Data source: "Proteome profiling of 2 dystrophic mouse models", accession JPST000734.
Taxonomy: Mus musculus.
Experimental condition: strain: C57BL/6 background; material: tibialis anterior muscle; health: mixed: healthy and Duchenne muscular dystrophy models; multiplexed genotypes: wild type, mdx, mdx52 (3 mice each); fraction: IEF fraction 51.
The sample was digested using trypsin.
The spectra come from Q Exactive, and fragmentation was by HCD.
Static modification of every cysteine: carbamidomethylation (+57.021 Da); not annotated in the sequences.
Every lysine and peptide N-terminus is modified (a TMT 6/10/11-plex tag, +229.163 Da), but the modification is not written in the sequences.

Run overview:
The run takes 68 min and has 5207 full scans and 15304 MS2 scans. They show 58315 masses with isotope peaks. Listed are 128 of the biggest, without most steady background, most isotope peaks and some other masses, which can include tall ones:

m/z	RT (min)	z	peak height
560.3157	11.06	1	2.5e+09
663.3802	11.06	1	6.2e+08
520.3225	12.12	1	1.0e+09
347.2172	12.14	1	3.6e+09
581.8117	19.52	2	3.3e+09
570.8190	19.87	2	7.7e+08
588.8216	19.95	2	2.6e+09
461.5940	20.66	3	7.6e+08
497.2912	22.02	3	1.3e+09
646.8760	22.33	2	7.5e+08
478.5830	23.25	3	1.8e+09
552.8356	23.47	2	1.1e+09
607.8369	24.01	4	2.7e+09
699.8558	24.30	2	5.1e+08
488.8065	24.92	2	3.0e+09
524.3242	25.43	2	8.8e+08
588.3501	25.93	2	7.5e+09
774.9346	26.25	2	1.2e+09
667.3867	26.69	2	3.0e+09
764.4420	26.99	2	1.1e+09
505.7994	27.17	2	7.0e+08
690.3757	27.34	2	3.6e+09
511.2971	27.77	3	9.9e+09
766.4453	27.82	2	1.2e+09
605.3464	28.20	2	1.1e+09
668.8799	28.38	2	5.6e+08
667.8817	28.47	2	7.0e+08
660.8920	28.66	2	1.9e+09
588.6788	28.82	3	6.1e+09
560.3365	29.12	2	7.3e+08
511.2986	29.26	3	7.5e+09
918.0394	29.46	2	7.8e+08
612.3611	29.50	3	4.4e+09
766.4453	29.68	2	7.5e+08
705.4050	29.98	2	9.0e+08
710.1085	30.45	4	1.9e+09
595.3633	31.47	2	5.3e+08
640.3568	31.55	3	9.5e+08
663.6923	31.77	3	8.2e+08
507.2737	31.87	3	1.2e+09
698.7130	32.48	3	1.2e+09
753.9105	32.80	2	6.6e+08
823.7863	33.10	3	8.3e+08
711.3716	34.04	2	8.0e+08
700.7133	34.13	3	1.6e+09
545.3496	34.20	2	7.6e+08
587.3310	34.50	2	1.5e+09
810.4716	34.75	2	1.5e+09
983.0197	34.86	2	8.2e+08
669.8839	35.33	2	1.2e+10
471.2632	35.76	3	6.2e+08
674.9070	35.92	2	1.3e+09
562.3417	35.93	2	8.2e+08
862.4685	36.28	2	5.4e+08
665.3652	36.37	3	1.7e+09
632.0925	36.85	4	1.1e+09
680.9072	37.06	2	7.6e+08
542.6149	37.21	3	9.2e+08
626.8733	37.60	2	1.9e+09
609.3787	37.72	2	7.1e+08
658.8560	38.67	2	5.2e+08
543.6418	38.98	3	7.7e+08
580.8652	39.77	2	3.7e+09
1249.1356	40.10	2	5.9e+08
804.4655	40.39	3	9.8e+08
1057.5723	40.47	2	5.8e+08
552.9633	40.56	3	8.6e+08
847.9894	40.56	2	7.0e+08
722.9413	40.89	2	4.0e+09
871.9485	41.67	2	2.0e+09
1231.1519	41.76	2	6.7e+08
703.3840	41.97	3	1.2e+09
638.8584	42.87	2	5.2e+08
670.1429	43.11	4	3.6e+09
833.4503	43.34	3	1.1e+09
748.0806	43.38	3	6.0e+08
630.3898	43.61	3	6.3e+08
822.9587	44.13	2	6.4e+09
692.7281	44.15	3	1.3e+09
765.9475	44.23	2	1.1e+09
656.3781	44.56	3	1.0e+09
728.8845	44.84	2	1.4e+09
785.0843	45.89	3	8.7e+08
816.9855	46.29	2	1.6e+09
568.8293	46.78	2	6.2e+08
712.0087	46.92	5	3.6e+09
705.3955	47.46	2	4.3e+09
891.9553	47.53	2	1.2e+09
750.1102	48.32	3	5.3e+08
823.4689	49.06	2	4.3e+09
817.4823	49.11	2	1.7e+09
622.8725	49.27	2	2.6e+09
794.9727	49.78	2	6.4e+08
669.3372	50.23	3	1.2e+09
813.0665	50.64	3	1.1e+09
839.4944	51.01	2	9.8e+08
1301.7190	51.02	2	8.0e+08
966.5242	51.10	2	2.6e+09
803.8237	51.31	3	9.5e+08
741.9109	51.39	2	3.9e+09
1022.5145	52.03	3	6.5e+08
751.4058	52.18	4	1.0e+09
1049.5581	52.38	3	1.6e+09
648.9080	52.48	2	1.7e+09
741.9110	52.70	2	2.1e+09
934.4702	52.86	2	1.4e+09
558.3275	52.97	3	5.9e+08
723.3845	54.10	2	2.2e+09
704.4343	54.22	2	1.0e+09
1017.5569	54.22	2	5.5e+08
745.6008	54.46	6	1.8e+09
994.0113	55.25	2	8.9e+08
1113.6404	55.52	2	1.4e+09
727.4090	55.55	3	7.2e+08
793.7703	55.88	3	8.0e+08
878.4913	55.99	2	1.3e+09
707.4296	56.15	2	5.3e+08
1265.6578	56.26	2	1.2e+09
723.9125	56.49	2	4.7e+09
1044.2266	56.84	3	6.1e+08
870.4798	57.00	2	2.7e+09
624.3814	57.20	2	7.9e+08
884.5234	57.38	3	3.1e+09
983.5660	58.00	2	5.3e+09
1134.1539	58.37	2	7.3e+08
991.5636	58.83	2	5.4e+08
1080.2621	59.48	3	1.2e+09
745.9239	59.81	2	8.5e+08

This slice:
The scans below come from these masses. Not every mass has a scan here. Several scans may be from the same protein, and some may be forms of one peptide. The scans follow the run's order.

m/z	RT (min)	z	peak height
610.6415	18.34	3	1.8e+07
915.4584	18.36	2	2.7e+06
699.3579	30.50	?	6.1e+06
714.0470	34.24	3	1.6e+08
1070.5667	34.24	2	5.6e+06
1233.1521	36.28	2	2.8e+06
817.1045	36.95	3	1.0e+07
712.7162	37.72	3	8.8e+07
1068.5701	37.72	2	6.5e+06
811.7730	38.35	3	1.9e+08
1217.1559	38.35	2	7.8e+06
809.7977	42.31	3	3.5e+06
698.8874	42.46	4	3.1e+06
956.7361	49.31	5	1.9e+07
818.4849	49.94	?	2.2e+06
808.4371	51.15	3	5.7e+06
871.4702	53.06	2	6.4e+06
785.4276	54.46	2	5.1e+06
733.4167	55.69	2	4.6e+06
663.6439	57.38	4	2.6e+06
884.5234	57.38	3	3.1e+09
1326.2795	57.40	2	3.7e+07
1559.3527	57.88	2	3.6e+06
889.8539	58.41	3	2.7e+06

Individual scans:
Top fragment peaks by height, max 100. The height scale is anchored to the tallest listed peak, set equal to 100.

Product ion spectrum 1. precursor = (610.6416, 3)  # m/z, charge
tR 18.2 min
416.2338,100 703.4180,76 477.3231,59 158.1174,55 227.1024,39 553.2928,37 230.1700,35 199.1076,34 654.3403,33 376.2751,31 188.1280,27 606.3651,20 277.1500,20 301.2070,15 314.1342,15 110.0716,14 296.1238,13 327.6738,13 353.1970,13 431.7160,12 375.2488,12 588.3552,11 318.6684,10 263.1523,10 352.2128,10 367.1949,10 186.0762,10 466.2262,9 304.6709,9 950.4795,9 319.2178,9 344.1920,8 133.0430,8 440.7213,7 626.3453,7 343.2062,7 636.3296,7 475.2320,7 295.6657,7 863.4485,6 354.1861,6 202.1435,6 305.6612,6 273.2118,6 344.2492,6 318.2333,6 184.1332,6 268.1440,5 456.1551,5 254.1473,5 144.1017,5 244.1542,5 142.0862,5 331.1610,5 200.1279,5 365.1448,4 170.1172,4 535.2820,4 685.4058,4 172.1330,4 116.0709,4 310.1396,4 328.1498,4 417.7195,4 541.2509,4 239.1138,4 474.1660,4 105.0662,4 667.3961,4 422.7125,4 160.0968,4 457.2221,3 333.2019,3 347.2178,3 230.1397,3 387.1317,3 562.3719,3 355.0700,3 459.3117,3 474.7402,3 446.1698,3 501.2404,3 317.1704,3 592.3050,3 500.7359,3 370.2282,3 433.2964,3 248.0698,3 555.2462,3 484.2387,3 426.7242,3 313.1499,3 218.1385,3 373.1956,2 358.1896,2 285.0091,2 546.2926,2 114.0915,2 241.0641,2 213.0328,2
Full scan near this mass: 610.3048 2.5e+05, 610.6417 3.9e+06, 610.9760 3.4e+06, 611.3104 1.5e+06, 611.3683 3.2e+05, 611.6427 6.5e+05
Leading candidate: AN(deam)HTPESCPETK
Assignment confidence: very strong
Peak annotations: 376.2751: y1 +K, 477.3231: y2 +T, 606.3651: y3 +E, 703.4180: y4 +P, 352.2128: y4++, 863.4485: y5 +C, 950.4795: y6 +S, 301.2070: b1 +A, 416.2338: b2 +N(deam), 553.2928: b3 +H, 277.1500: b3++, 654.3403: b4 +T, 327.6738: b4++, 440.7213: b6++ +PE, 484.2387: b7++ +S, 459.3117: y2-H2O, 588.3552: y3-H2O, 685.4058: y4-H2O, 343.2062: y4-H2O++, 535.2820: b3-H2O, 268.1440: b3-H2O++, 636.3296: b4-H2O, 318.6684: b4-H2O++, 367.1949: b5-H2O++, 431.7160: b6-H2O++, 475.2320: b7-H2O++, 555.2462: b8-H2O++, 273.2118: a1, 626.3453: a4, 199.1076: int(TP), 227.1024: int(PE), 239.1138: int(HT), 248.0698: int(SC), 296.1238: int(PES-H2O), 310.1396: int(TPE-H2O), 314.1342: int(PES), 328.1498: int(TPE), 387.1317: int(CPE), 474.1660: int(PESC), 110.0716: H immonium, 133.0430: C(cam) immonium, 230.1700: intact tag

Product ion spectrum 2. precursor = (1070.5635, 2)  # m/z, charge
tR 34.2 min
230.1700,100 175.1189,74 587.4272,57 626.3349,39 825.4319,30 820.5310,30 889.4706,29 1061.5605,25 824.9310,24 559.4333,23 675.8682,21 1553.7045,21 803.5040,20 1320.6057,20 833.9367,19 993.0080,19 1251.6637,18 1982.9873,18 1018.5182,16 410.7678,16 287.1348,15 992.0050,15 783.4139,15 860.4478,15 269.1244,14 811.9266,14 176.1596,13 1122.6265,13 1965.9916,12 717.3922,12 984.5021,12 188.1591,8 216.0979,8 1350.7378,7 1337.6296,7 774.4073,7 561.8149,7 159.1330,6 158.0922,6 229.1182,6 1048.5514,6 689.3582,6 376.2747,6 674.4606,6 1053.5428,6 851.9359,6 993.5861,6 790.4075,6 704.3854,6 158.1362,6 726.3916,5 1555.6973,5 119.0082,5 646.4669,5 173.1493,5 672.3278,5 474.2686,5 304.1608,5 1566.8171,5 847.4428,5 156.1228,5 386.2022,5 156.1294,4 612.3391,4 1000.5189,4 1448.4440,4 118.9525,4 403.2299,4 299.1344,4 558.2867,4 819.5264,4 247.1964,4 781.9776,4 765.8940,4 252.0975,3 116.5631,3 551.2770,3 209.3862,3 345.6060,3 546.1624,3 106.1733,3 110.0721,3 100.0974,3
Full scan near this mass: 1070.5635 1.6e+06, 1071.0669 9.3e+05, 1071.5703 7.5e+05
Leading candidate: KSEW(kyn)EEVTNTAVER
Assignment confidence: strong
Peak annotations: 175.1189: y1 +R, 304.1608: y2 +E, 403.2299: y3 +V, 474.2686: y4 +A, 689.3582: y6 +NT, 790.4075: y7 +T, 889.4706: y8 +V, 1018.5182: y9 +E, 1337.6296: y11 +W(kyn)E, 1553.7045: y13 +SE, 587.4272: b1 +K, 674.4606: b2 +S, 803.5040: b3 +E, 993.5861: b4 +W(kyn), 1122.6265: b5 +E, 1251.6637: b6 +E, 1350.7378: b7 +V, 675.8682: b7++, 726.3916: b8++ +T, 783.4139: b9++ +N, 833.9367: b10++ +T, 158.0922: y1-NH3, 287.1348: y2-NH3, 386.2022: y3-NH3, 558.2867: y5-NH3, 672.3278: y6-NH3, 1320.6057: y11-NH3, 717.3922: b8-H2O++, 774.4073: b9-H2O++, 824.9310: b10-H2O++, 825.4319: b10-NH3++, 860.4478: b11-H2O++, 559.4333: a1, 646.4669: a2, 1061.5605: p-H2O++, 216.0979: int(TN), 229.1182: int(EV), 230.1700: intact tag

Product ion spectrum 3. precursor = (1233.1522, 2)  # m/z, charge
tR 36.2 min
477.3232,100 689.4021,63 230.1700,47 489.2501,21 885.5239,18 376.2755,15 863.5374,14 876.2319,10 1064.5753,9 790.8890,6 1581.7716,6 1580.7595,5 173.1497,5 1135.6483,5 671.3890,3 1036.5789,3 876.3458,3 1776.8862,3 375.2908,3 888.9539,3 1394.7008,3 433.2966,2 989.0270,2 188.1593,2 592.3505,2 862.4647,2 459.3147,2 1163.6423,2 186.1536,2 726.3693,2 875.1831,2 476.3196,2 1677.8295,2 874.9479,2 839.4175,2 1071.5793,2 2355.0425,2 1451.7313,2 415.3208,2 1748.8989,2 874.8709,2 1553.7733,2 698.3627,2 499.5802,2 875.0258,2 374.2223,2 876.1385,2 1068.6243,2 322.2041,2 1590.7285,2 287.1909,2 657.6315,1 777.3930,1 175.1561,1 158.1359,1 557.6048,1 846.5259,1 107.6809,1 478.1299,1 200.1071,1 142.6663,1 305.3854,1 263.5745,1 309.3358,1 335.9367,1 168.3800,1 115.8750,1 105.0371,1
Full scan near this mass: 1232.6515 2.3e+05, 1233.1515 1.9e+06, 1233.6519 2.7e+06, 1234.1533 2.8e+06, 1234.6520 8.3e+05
Leading candidate: GSDKW(diox)VACGEPVPDTK
Assignment confidence: strong
Peak annotations: 376.2755: y1 +K, 477.3232: y2 +T, 592.3505: y3 +D, 689.4021: y4 +P, 885.5239: y6 +PV, 1071.5793: y8 +GE, 989.0270: y13++, 287.1909: b1 +G, 374.2223: b2 +S, 489.2501: b3 +D, 1064.5753: b5 +KW(diox), 1163.6423: b6 +V, 1394.7008: b8 +AC, 1451.7313: b9 +G, 726.3693: b9++, 1580.7595: b10 +E, 790.8890: b10++, 1677.8295: b11 +P, 839.4175: b11++, 1776.8862: b12 +V, 888.9539: b12++, 459.3147: y2-H2O, 671.3890: y4-H2O, 1036.5789: a5, 1135.6483: a6, 1748.8989: a12, 230.1700: intact tag, 1581.7716: b10 M+1

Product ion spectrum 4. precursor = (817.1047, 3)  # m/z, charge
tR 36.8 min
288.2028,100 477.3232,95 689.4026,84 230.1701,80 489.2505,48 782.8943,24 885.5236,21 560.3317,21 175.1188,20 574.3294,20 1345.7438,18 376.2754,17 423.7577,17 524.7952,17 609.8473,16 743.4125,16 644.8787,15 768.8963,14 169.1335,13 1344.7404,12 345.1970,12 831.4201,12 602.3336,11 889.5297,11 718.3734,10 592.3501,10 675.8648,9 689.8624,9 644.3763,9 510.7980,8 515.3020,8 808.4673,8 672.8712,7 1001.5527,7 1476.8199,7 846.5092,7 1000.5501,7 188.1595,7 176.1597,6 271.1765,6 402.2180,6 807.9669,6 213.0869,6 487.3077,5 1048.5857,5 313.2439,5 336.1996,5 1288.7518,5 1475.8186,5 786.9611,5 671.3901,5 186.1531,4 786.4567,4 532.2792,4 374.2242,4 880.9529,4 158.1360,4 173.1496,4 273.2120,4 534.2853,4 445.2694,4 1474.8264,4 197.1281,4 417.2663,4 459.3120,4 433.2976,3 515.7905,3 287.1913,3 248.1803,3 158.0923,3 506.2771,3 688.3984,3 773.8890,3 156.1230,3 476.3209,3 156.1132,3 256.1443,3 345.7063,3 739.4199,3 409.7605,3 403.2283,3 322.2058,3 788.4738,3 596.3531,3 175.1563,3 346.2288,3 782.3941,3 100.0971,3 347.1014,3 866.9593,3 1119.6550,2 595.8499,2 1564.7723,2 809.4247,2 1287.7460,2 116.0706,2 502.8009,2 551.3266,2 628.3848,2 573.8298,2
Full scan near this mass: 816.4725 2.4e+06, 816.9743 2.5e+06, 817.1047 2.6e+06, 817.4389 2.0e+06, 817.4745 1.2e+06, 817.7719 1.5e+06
Relative to scan 3, this peptide measures about 16.00 Da lighter. Shared peaks include scan 3's b1, b2, b3, y1, y2, y3, y4 and y6. Moved by the same mass, divided by the ion's charge: that scan's b5 to 1048.5857, b9++ to 718.3734, b10 to 1564.7723, b10++ to 782.8943, b11++ to 831.4201.
Leading candidate: GSDKW(ox)VACGEPVPDTK
Assignment confidence: strong
Peak annotations: 376.2754: y1 +K, 477.3232: y2 +T, 592.3501: y3 +D, 689.4026: y4 +P, 788.4738: y5 +V, 885.5236: y6 +P, 287.1913: b1 +G, 374.2242: b2 +S, 489.2505: b3 +D, 846.5092: b4 +K, 423.7577: b4++, 1048.5857: b5 +W(ox), 524.7952: b5++, 574.3294: b6++ +V, 609.8473: b7++ +A, 689.8624: b8++ +C, 718.3734: b9++ +G, 1564.7723: b10 +E, 782.8943: b10++, 831.4201: b11++ +P, 880.9529: b12++ +V, 459.3120: y2-H2O, 671.3901: y4-H2O, 336.1996: y4-H2O++, 515.7905: b5-H2O++, 773.8890: b10-H2O++, 346.2288: a2, 169.1335: int(PV-CO), 197.1281: int(PV), 213.0869: int(PD), 347.1014: int(CGE), 230.1701: intact tag

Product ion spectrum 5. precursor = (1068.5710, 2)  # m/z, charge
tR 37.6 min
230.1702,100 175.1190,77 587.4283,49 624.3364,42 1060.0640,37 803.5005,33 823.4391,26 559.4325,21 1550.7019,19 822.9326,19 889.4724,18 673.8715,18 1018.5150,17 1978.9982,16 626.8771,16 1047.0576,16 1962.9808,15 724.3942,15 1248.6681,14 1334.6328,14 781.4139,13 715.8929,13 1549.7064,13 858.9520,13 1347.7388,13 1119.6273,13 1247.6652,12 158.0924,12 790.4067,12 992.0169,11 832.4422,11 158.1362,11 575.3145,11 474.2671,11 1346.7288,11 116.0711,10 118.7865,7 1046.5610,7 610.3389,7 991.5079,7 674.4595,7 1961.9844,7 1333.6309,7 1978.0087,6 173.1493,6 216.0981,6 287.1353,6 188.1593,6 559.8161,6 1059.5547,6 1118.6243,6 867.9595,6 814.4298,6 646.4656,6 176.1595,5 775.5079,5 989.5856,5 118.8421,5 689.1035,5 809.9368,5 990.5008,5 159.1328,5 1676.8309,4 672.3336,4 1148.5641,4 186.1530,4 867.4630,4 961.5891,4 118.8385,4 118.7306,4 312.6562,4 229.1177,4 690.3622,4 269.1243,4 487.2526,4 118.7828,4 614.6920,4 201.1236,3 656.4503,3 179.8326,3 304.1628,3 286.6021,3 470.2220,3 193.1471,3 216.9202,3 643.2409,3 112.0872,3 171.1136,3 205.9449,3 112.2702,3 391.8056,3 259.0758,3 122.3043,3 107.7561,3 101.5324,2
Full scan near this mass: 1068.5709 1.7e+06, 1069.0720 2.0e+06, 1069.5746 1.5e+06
Compared with scan 2, this peptide measures about 3.99 Da lighter. Recurring here: that scan's b2, b3, y1, y2, y4, y7, y8 and y9. Shifted by that mass, divided by the ion's charge: scan 2's b4 to 989.5856, b5 to 1118.6243, b6 to 1247.6652, b7 to 1346.7288, b7++ to 673.8715.
Leading candidate: KSEWEEVTNTAVER
Assignment confidence: very strong
Peak annotations: 175.1190: y1 +R, 304.1628: y2 +E, 474.2671: y4 +AV, 575.3145: y5 +T, 790.4067: y7 +TN, 889.4724: y8 +V, 1018.5150: y9 +E, 1333.6309: y11 +WE, 1549.7064: y13 +SE, 587.4283: b1 +K, 674.4595: b2 +S, 803.5005: b3 +E, 989.5856: b4 +W, 1118.6243: b5 +E, 1247.6652: b6 +E, 1346.7288: b7 +V, 673.8715: b7++, 724.3942: b8++ +T, 781.4139: b9++ +N, 867.4630: b11++ +TA, 158.0924: y1-NH3, 287.1353: y2-NH3, 672.3336: y6-NH3, 656.4503: b2-H2O, 822.9326: b10-H2O++, 858.9520: b11-NH3++, 559.4325: a1, 646.4656: a2, 775.5079: a3, 961.5891: a4, 1059.5547: p-H2O++, 1060.0640: p-NH3++, 171.1136: int(AV), 201.1236: int(VT), 216.0981: int(TN), 229.1177: int(EV), 112.0872: R-NH3 immonium, 230.1702: intact tag, 823.4391: b10-H2O++ M+1, 867.9595: b11++ M+1, 1248.6681: b6 M+1, 1347.7388: b7 M+1, 1550.7019: y13 M+1

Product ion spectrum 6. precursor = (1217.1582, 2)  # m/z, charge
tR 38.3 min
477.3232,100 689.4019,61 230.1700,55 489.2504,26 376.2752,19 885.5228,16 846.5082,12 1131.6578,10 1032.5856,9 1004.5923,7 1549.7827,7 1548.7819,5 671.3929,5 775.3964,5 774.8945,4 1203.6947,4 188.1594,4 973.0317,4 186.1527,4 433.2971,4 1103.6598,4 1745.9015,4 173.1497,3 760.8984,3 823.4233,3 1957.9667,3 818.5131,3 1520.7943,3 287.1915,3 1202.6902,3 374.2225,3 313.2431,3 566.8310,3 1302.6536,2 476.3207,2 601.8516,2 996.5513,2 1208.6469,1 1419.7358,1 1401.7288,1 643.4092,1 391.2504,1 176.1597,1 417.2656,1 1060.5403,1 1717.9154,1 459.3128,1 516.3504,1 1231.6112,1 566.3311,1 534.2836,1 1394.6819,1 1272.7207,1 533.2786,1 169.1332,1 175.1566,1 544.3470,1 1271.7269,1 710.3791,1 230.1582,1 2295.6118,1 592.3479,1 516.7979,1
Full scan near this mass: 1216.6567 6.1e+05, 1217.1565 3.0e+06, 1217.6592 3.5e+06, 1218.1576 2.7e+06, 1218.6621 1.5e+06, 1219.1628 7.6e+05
Against scan 4, this peptide measures about 15.99 Da lighter. Shared peaks include scan 4's b2, b3, b4, y1, y2, y3, y4 and y6. Shifted by that mass, divided by the ion's charge: scan 4's b5 to 1032.5856, b9++ to 710.3791, b10 to 1548.7819, b10++ to 774.8945, b11++ to 823.4233.
Leading candidate: GSDKWVACGEPVPDTK
Assignment confidence: very strong
Peak annotations: 376.2752: y1 +K, 477.3232: y2 +T, 592.3479: y3 +D, 689.4019: y4 +P, 885.5228: y6 +PV, 1231.6112: y9 +CGE, 1302.6536: y10 +A, 1401.7288: y11 +V, 973.0317: y13++ +KW, 287.1915: b1 +G, 374.2225: b2 +S, 489.2504: b3 +D, 846.5082: b4 +K, 1032.5856: b5 +W, 1131.6578: b6 +V, 1202.6902: b7 +A, 1419.7358: b9 +CG, 710.3791: b9++, 1548.7819: b10 +E, 774.8945: b10++, 823.4233: b11++ +P, 459.3128: y2-H2O, 671.3929: y4-H2O, 996.5513: y7-H2O, 818.5131: a4, 1004.5923: a5, 1103.6598: a6, 1520.7943: a10, 1208.6469: p-NH3++, 516.3504: int(KW-CO), 544.3470: int(KW), 643.4092: int(KWV), 230.1700: intact tag, 775.3964: b10++ M+1, 1549.7827: b10 M+1

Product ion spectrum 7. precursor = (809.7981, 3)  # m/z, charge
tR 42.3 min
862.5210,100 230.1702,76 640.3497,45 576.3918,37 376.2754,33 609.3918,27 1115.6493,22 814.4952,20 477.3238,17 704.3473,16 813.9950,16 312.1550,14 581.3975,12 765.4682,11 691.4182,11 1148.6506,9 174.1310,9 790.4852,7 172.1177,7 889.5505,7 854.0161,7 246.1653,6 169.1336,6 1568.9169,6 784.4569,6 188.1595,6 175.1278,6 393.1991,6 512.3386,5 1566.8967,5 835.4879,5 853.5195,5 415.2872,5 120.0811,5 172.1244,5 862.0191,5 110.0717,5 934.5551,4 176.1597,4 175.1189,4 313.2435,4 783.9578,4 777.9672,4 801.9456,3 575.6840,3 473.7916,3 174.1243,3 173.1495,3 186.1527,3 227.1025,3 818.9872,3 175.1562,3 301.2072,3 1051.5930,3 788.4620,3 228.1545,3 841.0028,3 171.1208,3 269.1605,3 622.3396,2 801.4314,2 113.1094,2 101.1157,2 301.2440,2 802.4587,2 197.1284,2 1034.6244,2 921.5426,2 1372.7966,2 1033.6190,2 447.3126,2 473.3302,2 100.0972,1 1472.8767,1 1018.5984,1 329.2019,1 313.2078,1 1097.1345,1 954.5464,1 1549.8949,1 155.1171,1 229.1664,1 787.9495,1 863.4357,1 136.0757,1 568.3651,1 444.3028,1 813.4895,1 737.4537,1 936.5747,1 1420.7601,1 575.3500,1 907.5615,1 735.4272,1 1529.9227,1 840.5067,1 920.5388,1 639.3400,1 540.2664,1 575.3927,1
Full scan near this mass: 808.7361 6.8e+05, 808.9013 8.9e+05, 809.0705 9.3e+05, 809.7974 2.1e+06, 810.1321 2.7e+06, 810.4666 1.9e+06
Leading candidate: M(diox)PVDPPGKPEVVDVTK
Assignment confidence: strong
Peak annotations: 376.2754: y1 +K, 477.3238: y2 +T, 576.3918: y3 +V, 691.4182: y4 +D, 790.4852: y5 +V, 889.5505: y6 +V, 1018.5984: y7 +E, 1115.6493: y8 +P, 1529.9227: y10 +GK, 765.4682: y10++, 813.9950: y11++ +P, 862.5210: y12++ +P, 393.1991: b1 +M(diox), 704.3473: b4 +PVD, 853.5195: y12-H2O++, 169.1336: int(PV-CO), 197.1284: int(PV), 227.1025: int(PE), 312.1550: int(PVD), 415.2872: int(GK), 512.3386: int(PGK), 540.2664: int(PEVVD), 609.3918: int(PPGK), 835.4879: int(PPGKPE), 230.1702: intact tag, 814.4952: y11++ M+1, 854.0161: y12-H2O++ M+1

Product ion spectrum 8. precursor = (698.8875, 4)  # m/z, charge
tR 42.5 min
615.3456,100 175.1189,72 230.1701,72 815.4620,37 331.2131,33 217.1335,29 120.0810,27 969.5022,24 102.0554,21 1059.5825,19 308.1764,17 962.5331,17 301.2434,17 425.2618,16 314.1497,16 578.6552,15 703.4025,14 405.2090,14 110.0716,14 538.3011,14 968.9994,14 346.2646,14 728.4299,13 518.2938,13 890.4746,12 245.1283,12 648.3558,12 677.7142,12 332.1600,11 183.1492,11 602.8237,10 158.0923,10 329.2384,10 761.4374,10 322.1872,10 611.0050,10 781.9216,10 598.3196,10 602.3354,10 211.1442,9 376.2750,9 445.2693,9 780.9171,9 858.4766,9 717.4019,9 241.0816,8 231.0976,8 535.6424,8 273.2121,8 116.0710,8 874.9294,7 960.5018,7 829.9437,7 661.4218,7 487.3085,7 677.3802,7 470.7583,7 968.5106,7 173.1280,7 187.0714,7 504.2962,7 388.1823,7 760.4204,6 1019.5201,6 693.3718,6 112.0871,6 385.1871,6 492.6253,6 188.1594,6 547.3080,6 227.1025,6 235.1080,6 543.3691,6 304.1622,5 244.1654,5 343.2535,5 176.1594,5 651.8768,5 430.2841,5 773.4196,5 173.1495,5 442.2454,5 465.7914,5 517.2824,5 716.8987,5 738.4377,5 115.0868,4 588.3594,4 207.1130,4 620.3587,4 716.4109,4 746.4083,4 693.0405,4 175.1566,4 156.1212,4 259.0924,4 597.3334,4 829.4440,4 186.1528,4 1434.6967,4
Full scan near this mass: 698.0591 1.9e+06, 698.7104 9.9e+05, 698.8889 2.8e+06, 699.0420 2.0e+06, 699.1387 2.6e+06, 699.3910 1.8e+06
Leading candidate: no reliable match

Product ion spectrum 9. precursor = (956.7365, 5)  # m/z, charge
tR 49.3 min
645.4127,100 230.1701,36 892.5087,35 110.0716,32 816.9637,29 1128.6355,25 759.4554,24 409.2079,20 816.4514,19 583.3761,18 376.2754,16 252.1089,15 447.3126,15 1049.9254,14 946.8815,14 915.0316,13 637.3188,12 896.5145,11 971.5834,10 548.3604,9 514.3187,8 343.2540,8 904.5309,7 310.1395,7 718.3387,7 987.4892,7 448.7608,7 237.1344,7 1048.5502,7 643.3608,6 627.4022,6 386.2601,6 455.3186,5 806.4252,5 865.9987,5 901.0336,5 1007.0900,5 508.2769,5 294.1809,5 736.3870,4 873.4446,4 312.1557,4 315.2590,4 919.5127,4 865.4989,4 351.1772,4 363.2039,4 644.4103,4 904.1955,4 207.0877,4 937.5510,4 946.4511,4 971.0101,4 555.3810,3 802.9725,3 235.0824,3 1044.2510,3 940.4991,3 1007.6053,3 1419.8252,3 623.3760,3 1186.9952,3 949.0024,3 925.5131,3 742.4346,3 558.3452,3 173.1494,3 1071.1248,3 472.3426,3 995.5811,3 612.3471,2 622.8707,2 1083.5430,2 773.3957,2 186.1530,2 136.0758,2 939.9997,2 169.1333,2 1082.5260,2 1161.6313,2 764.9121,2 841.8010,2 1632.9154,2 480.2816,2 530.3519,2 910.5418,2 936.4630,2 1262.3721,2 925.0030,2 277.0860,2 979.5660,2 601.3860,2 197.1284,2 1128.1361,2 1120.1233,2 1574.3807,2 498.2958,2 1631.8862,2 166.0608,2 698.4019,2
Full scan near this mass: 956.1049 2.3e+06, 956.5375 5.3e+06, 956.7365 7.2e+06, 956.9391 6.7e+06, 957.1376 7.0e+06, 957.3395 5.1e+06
Leading candidate: IGGGEYIELKNPVIAQDPKQPPDPPVDVEVHNPTAK picked at isotope +1
Assignment confidence: very strong
Peak annotations: 376.2754: y1 +K, 447.3126: y2 +A, 548.3604: y3 +T, 645.4127: y4 +P, 759.4554: y5 +N, 896.5145: y6 +H, 448.7608: y6++, 995.5811: y7 +V, 498.2958: y7++, 612.3471: y9++ +VE, 1631.8862: y13, 816.4514: y13++, 971.0101: y16++ +PPD, 841.8010: y19+++ +PKQ, 343.2540: b1 +I, 514.3187: b4 +GGG, 643.3608: b5 +E, 806.4252: b6 +Y, 919.5127: b7 +I, 1048.5502: b8 +E, 1161.6313: b9 +L, 816.9637: b11++ +KN, 865.4989: b12++ +P, 915.0316: b13++ +V, 1007.0900: b15++ +IA, 1071.1248: b16++ +Q, 1128.6355: b17++ +D, 904.1955: b19+++ +PK, 1419.8252: b20++ +Q, 946.8815: b20+++, 1574.3807: b23++ +PPD, 1049.9254: b23+++, 530.3519: y3-H2O, 627.4022: y4-H2O, 742.4346: y5-NH3, 1120.1233: b17-NH3++, 315.2590: a1, 169.1333: int(PV-CO), 197.1284: int(PV), 237.1344: int(VH), 252.1089: int(HN), 294.1809: int(PPV), 310.1395: int(PPD), 312.1557: int(PVD), 351.1772: int(VHN), 409.2079: int(DPPV), 455.3186: int(PK), 508.2769: int(PPVDV), 583.3761: int(PKQ), 637.3188: int(PPVDVE), 698.4019: int(QDPK), 892.5087: int(PKQPPD), 110.0716: H immonium, 136.0758: Y immonium, 230.1701: intact tag, 865.9987: b12++ M+1, 904.5309: b19+++ M+1

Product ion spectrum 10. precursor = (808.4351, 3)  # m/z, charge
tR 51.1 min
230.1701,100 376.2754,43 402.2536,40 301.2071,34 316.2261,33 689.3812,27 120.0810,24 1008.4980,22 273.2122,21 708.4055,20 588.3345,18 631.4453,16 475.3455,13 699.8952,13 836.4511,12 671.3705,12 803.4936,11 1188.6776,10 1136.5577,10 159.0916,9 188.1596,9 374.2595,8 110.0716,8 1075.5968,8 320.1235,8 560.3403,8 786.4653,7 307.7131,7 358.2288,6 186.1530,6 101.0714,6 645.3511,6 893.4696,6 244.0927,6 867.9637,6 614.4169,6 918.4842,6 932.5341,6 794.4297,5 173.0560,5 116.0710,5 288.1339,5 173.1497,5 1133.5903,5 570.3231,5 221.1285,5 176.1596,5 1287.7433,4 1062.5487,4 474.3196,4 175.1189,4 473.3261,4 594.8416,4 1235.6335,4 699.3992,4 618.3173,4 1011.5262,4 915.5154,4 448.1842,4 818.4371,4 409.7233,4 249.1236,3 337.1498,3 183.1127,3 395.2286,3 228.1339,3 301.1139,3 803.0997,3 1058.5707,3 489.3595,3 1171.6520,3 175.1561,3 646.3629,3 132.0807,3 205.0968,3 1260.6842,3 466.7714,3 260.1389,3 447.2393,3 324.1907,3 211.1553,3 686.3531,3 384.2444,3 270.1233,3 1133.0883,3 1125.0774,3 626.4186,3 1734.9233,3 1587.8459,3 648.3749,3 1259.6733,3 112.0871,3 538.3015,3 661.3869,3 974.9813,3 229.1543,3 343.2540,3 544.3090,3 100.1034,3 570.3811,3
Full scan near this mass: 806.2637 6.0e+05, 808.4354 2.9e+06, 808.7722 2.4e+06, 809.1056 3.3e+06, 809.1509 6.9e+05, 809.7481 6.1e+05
Leading candidate: ATWTFGDQVLE(me)EGDRVK
Assignment confidence: strong
Peak annotations: 376.2754: y1 +K, 475.3455: y2 +V, 631.4453: y3 +R, 316.2261: y3++, 803.4936: y5 +GD, 932.5341: y6 +E, 466.7714: y6++, 1075.5968: y7 +E(me), 538.3015: y7++, 1188.6776: y8 +L, 594.8416: y8++, 1287.7433: y9 +V, 708.4055: y10++ +Q, 1587.8459: y12 +GD, 794.4297: y12++, 1734.9233: y13 +F, 867.9637: y13++, 918.4842: y14++ +T, 1011.5262: y15++ +W, 301.2071: b1 +A, 402.2536: b2 +T, 588.3345: b3 +W, 689.3812: b4 +T, 836.4511: b5 +F, 893.4696: b6 +G, 1008.4980: b7 +D, 1136.5577: b8 +Q, 1235.6335: b9 +V, 974.9813: b15++, 614.4169: y3-NH3, 307.7131: y3-NH3++, 786.4653: y5-NH3, 915.5154: y6-NH3, 1058.5707: y7-NH3, 1171.6520: y8-NH3, 699.3992: y10-H2O++, 699.8952: y10-NH3++, 384.2444: b2-H2O, 570.3231: b3-H2O, 671.3705: b4-H2O, 818.4371: b5-H2O, 273.2122: a1, 374.2595: a2, 560.3403: a3, 661.3869: a4, 173.0560: int(GD), 205.0968: int(FG), 221.1285: int(TF-CO), 228.1339: int(QV), 244.0927: int(DQ), 249.1236: int(TF), 260.1389: int(TW-CO), 270.1233: int(TW-H2O), 288.1339: int(TW), 301.1139: int(GDQ), 320.1235: int(FGD), 448.1842: int(FGDQ), 101.0714: Q immonium, 112.0871: R-NH3 immonium, 120.0810: F immonium, 159.0916: W immonium, 230.1701: intact tag

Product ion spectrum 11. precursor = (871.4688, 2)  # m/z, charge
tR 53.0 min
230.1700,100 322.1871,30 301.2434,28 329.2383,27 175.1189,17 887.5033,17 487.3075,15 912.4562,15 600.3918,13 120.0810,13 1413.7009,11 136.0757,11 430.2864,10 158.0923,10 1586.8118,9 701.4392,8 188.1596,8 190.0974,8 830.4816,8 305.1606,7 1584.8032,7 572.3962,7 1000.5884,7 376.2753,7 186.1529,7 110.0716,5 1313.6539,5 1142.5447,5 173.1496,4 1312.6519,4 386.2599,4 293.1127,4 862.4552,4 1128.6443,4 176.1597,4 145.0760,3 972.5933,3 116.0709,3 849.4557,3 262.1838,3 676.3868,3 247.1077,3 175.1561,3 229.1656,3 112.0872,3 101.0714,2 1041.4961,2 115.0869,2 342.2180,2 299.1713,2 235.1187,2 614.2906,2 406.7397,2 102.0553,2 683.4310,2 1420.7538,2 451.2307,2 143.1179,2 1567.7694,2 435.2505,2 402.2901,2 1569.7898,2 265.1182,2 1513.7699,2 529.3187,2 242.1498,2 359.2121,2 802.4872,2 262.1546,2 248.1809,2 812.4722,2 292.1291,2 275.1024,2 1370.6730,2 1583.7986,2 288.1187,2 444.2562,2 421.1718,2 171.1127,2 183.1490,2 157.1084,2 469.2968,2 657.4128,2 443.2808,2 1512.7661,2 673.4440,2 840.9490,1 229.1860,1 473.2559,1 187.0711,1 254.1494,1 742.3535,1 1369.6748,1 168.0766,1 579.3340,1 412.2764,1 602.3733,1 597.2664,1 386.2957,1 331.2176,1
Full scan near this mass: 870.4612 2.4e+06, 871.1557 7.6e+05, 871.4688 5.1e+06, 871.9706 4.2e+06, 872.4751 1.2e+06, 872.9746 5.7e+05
Leading candidate: unassigned

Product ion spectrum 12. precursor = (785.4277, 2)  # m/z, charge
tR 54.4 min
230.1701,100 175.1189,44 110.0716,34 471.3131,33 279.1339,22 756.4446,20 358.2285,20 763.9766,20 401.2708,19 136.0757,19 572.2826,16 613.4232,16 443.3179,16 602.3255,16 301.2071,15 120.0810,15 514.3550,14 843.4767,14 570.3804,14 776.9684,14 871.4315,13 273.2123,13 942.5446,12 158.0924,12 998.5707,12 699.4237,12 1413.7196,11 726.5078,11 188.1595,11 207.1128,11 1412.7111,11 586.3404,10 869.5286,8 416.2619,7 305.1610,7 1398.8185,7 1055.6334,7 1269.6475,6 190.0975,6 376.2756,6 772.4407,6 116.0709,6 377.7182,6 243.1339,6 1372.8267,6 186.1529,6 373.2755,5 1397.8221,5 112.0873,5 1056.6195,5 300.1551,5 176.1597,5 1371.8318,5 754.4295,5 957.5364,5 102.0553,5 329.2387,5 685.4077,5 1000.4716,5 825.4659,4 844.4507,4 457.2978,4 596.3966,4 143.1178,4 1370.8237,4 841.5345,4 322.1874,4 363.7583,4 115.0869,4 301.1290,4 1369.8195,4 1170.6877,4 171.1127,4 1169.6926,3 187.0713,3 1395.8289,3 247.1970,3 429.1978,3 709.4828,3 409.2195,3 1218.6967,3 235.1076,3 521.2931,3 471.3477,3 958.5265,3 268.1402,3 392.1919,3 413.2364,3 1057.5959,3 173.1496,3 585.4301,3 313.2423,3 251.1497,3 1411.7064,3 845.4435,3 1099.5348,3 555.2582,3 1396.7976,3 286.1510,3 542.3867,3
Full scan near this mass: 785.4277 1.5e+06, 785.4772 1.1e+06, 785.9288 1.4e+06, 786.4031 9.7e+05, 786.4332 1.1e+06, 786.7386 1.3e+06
Leading candidate: AGLVEGLEYSFR
Assignment confidence: very strong
Peak annotations: 175.1189: y1 +R, 322.1874: y2 +F, 409.2195: y3 +S, 572.2826: y4 +Y, 871.4315: y7 +GLE, 1000.4716: y8 +E, 1099.5348: y9 +V, 1269.6475: y11 +GL, 301.2071: b1 +A, 358.2285: b2 +G, 471.3131: b3 +L, 570.3804: b4 +V, 699.4237: b5 +E, 756.4446: b6 +G, 869.5286: b7 +L, 998.5707: b8 +E, 158.0924: y1-NH3, 305.1610: y2-NH3, 392.1919: y3-NH3, 555.2582: y4-NH3, 273.2123: a1, 443.3179: a3, 542.3867: a4, 841.5345: a7, 300.1551: int(EGL), 429.1978: int(EGLE), 102.0553: E immonium, 112.0873: R-NH3 immonium, 120.0810: F immonium, 136.0757: Y immonium, 230.1701: intact tag

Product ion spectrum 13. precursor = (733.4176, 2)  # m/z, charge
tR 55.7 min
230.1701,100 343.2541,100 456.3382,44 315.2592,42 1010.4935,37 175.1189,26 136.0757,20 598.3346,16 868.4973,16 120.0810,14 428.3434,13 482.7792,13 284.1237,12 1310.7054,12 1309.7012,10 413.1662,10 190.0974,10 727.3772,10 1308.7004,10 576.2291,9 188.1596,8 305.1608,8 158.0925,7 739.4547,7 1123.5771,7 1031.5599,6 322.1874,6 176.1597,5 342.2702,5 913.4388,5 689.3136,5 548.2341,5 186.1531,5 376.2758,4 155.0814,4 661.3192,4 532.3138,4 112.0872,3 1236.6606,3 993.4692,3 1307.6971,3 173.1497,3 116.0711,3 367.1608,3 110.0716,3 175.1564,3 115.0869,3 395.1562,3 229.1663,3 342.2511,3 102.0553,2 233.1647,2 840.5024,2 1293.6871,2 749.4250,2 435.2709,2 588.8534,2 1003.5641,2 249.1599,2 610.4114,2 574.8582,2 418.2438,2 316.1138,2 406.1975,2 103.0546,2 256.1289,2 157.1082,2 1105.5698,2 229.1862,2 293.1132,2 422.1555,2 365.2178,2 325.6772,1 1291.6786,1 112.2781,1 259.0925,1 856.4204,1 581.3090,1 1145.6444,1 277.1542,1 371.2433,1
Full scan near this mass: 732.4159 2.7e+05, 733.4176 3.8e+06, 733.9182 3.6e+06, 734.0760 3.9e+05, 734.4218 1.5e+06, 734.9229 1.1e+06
Leading candidate: LIPGQ(deam)EYIFR
Assignment confidence: very strong
Peak annotations: 175.1189: y1 +R, 322.1874: y2 +F, 435.2709: y3 +I, 598.3346: y4 +Y, 727.3772: y5 +E, 856.4204: y6 +Q(deam), 913.4388: y7 +G, 1010.4935: y8 +P, 1123.5771: y9 +I, 343.2541: b1 +L, 456.3382: b2 +I, 610.4114: b4 +PG, 739.4547: b5 +Q(deam), 868.4973: b6 +E, 1031.5599: b7 +Y, 157.1082: y1-H2O, 158.0925: y1-NH3, 305.1608: y2-NH3, 418.2438: y3-NH3, 581.3090: y4-NH3, 993.4692: y8-NH3, 1105.5698: y9-H2O, 315.2592: a1, 428.3434: a2, 840.5024: a6, 1003.5641: a7, 155.0814: int(PG), 249.1599: int(YI-CO), 259.0925: int(Q(deam)E), 277.1542: int(YI), 284.1237: int(PGQ(deam)), 293.1132: int(EY), 316.1138: int(GQ(deam)E), 406.1975: int(EYI), 413.1662: int(PGQ(deam)E), 422.1555: int(Q(deam)EY), 576.2291: int(PGQ(deam)EY), 689.3136: int(PGQ(deam)EYI), 102.0553: E immonium, 112.0872: R-NH3 immonium, 120.0810: F immonium, 136.0757: Y immonium, 230.1701: intact tag

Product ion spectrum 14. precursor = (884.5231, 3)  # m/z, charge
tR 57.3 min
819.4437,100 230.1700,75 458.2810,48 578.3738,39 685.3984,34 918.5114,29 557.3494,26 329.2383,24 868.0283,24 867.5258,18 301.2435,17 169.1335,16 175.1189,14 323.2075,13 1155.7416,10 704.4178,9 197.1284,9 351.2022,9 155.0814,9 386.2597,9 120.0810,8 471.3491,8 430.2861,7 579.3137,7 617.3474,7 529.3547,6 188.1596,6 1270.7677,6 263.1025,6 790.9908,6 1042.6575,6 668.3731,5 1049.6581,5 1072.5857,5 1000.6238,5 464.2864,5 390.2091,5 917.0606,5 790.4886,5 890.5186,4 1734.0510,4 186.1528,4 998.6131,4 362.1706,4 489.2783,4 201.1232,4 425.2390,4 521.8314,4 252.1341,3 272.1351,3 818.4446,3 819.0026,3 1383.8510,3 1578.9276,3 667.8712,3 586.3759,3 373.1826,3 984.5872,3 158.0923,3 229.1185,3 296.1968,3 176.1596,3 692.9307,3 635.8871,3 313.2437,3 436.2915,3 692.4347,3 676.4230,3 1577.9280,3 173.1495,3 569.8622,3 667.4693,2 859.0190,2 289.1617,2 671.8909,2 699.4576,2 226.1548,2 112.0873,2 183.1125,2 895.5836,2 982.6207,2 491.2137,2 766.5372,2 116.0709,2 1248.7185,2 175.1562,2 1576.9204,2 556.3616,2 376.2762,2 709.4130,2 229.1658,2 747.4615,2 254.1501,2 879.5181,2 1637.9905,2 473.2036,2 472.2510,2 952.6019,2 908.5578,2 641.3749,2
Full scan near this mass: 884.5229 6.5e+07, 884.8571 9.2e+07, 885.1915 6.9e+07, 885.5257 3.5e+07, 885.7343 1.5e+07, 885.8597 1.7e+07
Leading candidate: VEVFDVPGPVLDLKPVVTNR
Assignment confidence: very strong
Peak annotations: 175.1189: y1 +R, 289.1617: y2 +N, 390.2091: y3 +T, 489.2783: y4 +V, 685.3984: y6 +PV, 1042.6575: y7 +K, 521.8314: y7++, 1155.7416: y8 +L, 578.3738: y8++, 1270.7677: y9 +D, 635.8871: y9++, 1383.8510: y10 +L, 692.4347: y10++, 790.4886: y12++ +PV, 819.0026: y13++ +G, 1734.0510: y14 +P, 867.5258: y14++, 917.0606: y15++ +V, 329.2383: b1 +V, 458.2810: b2 +E, 557.3494: b3 +V, 704.4178: b4 +F, 819.4437: b5 +D, 918.5114: b6 +V, 1072.5857: b8 +PG, 158.0923: y1-NH3, 272.1351: y2-NH3, 373.1826: y3-NH3, 472.2510: y4-NH3, 668.3731: y6-NH3, 569.8622: y8-NH3++, 859.0190: y14-NH3++, 301.2435: a1, 430.2861: a2, 529.3547: a3, 676.4230: a4, 890.5186: a6, 155.0814: int(PG), 169.1335: int(VP-CO), 183.1125: int(VT-H2O), 197.1284: int(VP), 201.1232: int(VT), 229.1185: int(EV), 252.1341: int(PGP), 254.1501: int(VPG), 263.1025: int(FD), 296.1968: int(PVV), 351.2022: int(VPGP), 362.1706: int(VFD), 425.2390: int(PVLD), 464.2864: int(PGPVL), 471.3491: int(LK), 491.2137: int(EVFD), 579.3137: int(PGPVLD), 586.3759: int(DLK), 667.4693: int(LKPV), 699.4576: int(LDLK), 895.5836: int(PVLDLK), 112.0873: R-NH3 immonium, 120.0810: F immonium, 230.1700: intact tag, 692.9307: y10++ M+1, 790.9908: y12++ M+1, 868.0283: y14++ M+1

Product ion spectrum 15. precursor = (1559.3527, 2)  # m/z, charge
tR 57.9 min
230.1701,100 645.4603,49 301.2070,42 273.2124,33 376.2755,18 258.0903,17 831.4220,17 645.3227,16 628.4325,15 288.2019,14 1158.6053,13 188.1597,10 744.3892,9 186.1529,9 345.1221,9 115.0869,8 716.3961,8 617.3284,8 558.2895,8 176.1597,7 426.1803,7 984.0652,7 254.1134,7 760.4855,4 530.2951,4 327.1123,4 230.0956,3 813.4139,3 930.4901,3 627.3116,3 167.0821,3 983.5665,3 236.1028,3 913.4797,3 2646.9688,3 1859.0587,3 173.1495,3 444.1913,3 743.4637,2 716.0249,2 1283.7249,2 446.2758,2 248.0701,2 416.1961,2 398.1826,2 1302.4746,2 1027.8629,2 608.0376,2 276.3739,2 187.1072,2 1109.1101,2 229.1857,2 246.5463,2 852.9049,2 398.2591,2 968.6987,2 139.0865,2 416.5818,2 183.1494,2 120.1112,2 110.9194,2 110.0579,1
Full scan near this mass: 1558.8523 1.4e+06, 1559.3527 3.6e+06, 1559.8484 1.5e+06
Leading candidate: APCSVSVLDTPGPPINFVFEDIRK picked at isotope +1
Assignment confidence: strong
Peak annotations: 376.2755: y1 +K, 645.4603: y3 +IR, 760.4855: y4 +D, 301.2070: b1 +A, 398.2591: b2 +P, 558.2895: b3 +C, 645.3227: b4 +S, 744.3892: b5 +V, 831.4220: b6 +S, 930.4901: b7 +V, 1158.6053: b9 +LD, 628.4325: y3-NH3, 743.4637: y4-NH3, 627.3116: b4-H2O, 813.4139: b6-H2O, 273.2124: a1, 530.2951: a3, 617.3284: a4, 716.3961: a5, 187.1072: int(SV), 230.0956: int(PC-CO), 248.0701: int(CS), 258.0903: int(PC), 327.1123: int(PCS-H2O), 345.1221: int(PCS), 444.1913: int(PCSV), 230.1701: intact tag

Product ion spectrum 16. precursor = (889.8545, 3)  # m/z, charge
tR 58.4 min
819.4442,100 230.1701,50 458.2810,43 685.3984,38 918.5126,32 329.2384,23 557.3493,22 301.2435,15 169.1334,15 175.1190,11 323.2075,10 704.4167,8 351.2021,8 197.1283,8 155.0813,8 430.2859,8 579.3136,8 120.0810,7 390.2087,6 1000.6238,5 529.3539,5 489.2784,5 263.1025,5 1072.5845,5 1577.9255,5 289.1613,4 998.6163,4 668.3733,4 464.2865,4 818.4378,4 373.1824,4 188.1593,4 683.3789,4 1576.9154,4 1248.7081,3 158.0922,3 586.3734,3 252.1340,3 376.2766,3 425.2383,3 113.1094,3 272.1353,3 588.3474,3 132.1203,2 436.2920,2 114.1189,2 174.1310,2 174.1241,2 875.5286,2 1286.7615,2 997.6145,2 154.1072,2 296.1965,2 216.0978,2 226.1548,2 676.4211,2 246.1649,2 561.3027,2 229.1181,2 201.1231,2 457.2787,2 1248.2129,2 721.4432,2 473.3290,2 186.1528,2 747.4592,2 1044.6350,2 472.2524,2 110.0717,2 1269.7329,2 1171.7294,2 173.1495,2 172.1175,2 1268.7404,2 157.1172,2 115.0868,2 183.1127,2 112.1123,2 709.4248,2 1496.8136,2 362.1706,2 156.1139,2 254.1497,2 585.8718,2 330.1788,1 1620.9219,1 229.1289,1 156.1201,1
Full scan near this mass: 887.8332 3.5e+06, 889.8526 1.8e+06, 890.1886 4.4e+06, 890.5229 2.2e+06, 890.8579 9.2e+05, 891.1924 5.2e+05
Leading candidate: no peptide assigned

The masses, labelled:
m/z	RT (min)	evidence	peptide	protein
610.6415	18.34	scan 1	AN(deam)HTPESCPETK	Ttn
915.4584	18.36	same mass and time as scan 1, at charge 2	AN(deam)HTPESCPETK	Ttn
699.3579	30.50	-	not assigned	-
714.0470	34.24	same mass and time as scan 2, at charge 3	KSEW(kyn)EEVTNTAVER	Ttn
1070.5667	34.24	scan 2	KSEW(kyn)EEVTNTAVER	Ttn
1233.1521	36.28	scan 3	GSDKW(diox)VACGEPVPDTK	Ttn
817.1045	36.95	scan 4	GSDKW(ox)VACGEPVPDTK	Ttn
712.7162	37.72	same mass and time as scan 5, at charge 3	KSEWEEVTNTAVER	Ttn
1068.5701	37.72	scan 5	KSEWEEVTNTAVER	Ttn
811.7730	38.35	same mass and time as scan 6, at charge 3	GSDKWVACGEPVPDTK	Ttn
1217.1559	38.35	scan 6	GSDKWVACGEPVPDTK	Ttn
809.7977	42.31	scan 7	M(diox)PVDPPGKPEVVDVTK	Ttn
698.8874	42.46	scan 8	not assigned	-
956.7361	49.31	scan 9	IGGGEYIELKNPVIAQDPKQPPDPPVDVEVHNPTAK picked at isotope +1	Ttn
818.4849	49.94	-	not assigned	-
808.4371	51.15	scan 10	ATWTFGDQVLE(me)EGDRVK	Ttn
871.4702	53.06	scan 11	not assigned	-
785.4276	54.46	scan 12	AGLVEGLEYSFR	Ttn
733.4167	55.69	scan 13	LIPGQ(deam)EYIFR	Ttn
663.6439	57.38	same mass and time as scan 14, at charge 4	VEVFDVPGPVLDLKPVVTNR	Ttn
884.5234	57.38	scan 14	VEVFDVPGPVLDLKPVVTNR	Ttn
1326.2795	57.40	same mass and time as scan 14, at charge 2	VEVFDVPGPVLDLKPVVTNR	Ttn
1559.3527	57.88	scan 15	APCSVSVLDTPGPPINFVFEDIRK picked at isotope +1	Ttn
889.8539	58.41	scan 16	not assigned	-

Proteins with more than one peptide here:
- Scans 1, 2, 3, 4, 5, 6, 7, 9, 10, 12, 13, 14 and 15: 10 peptides of Titin (Ttn, A2ASS6). These scans cover residues 15215-15231, 15419-15434, 16348-16383, 16581-16604, 16980-16999, 17332-17345, 18951-18962, 20845-20854, 20943-20954 and 20977-20992 of its 35213 residues.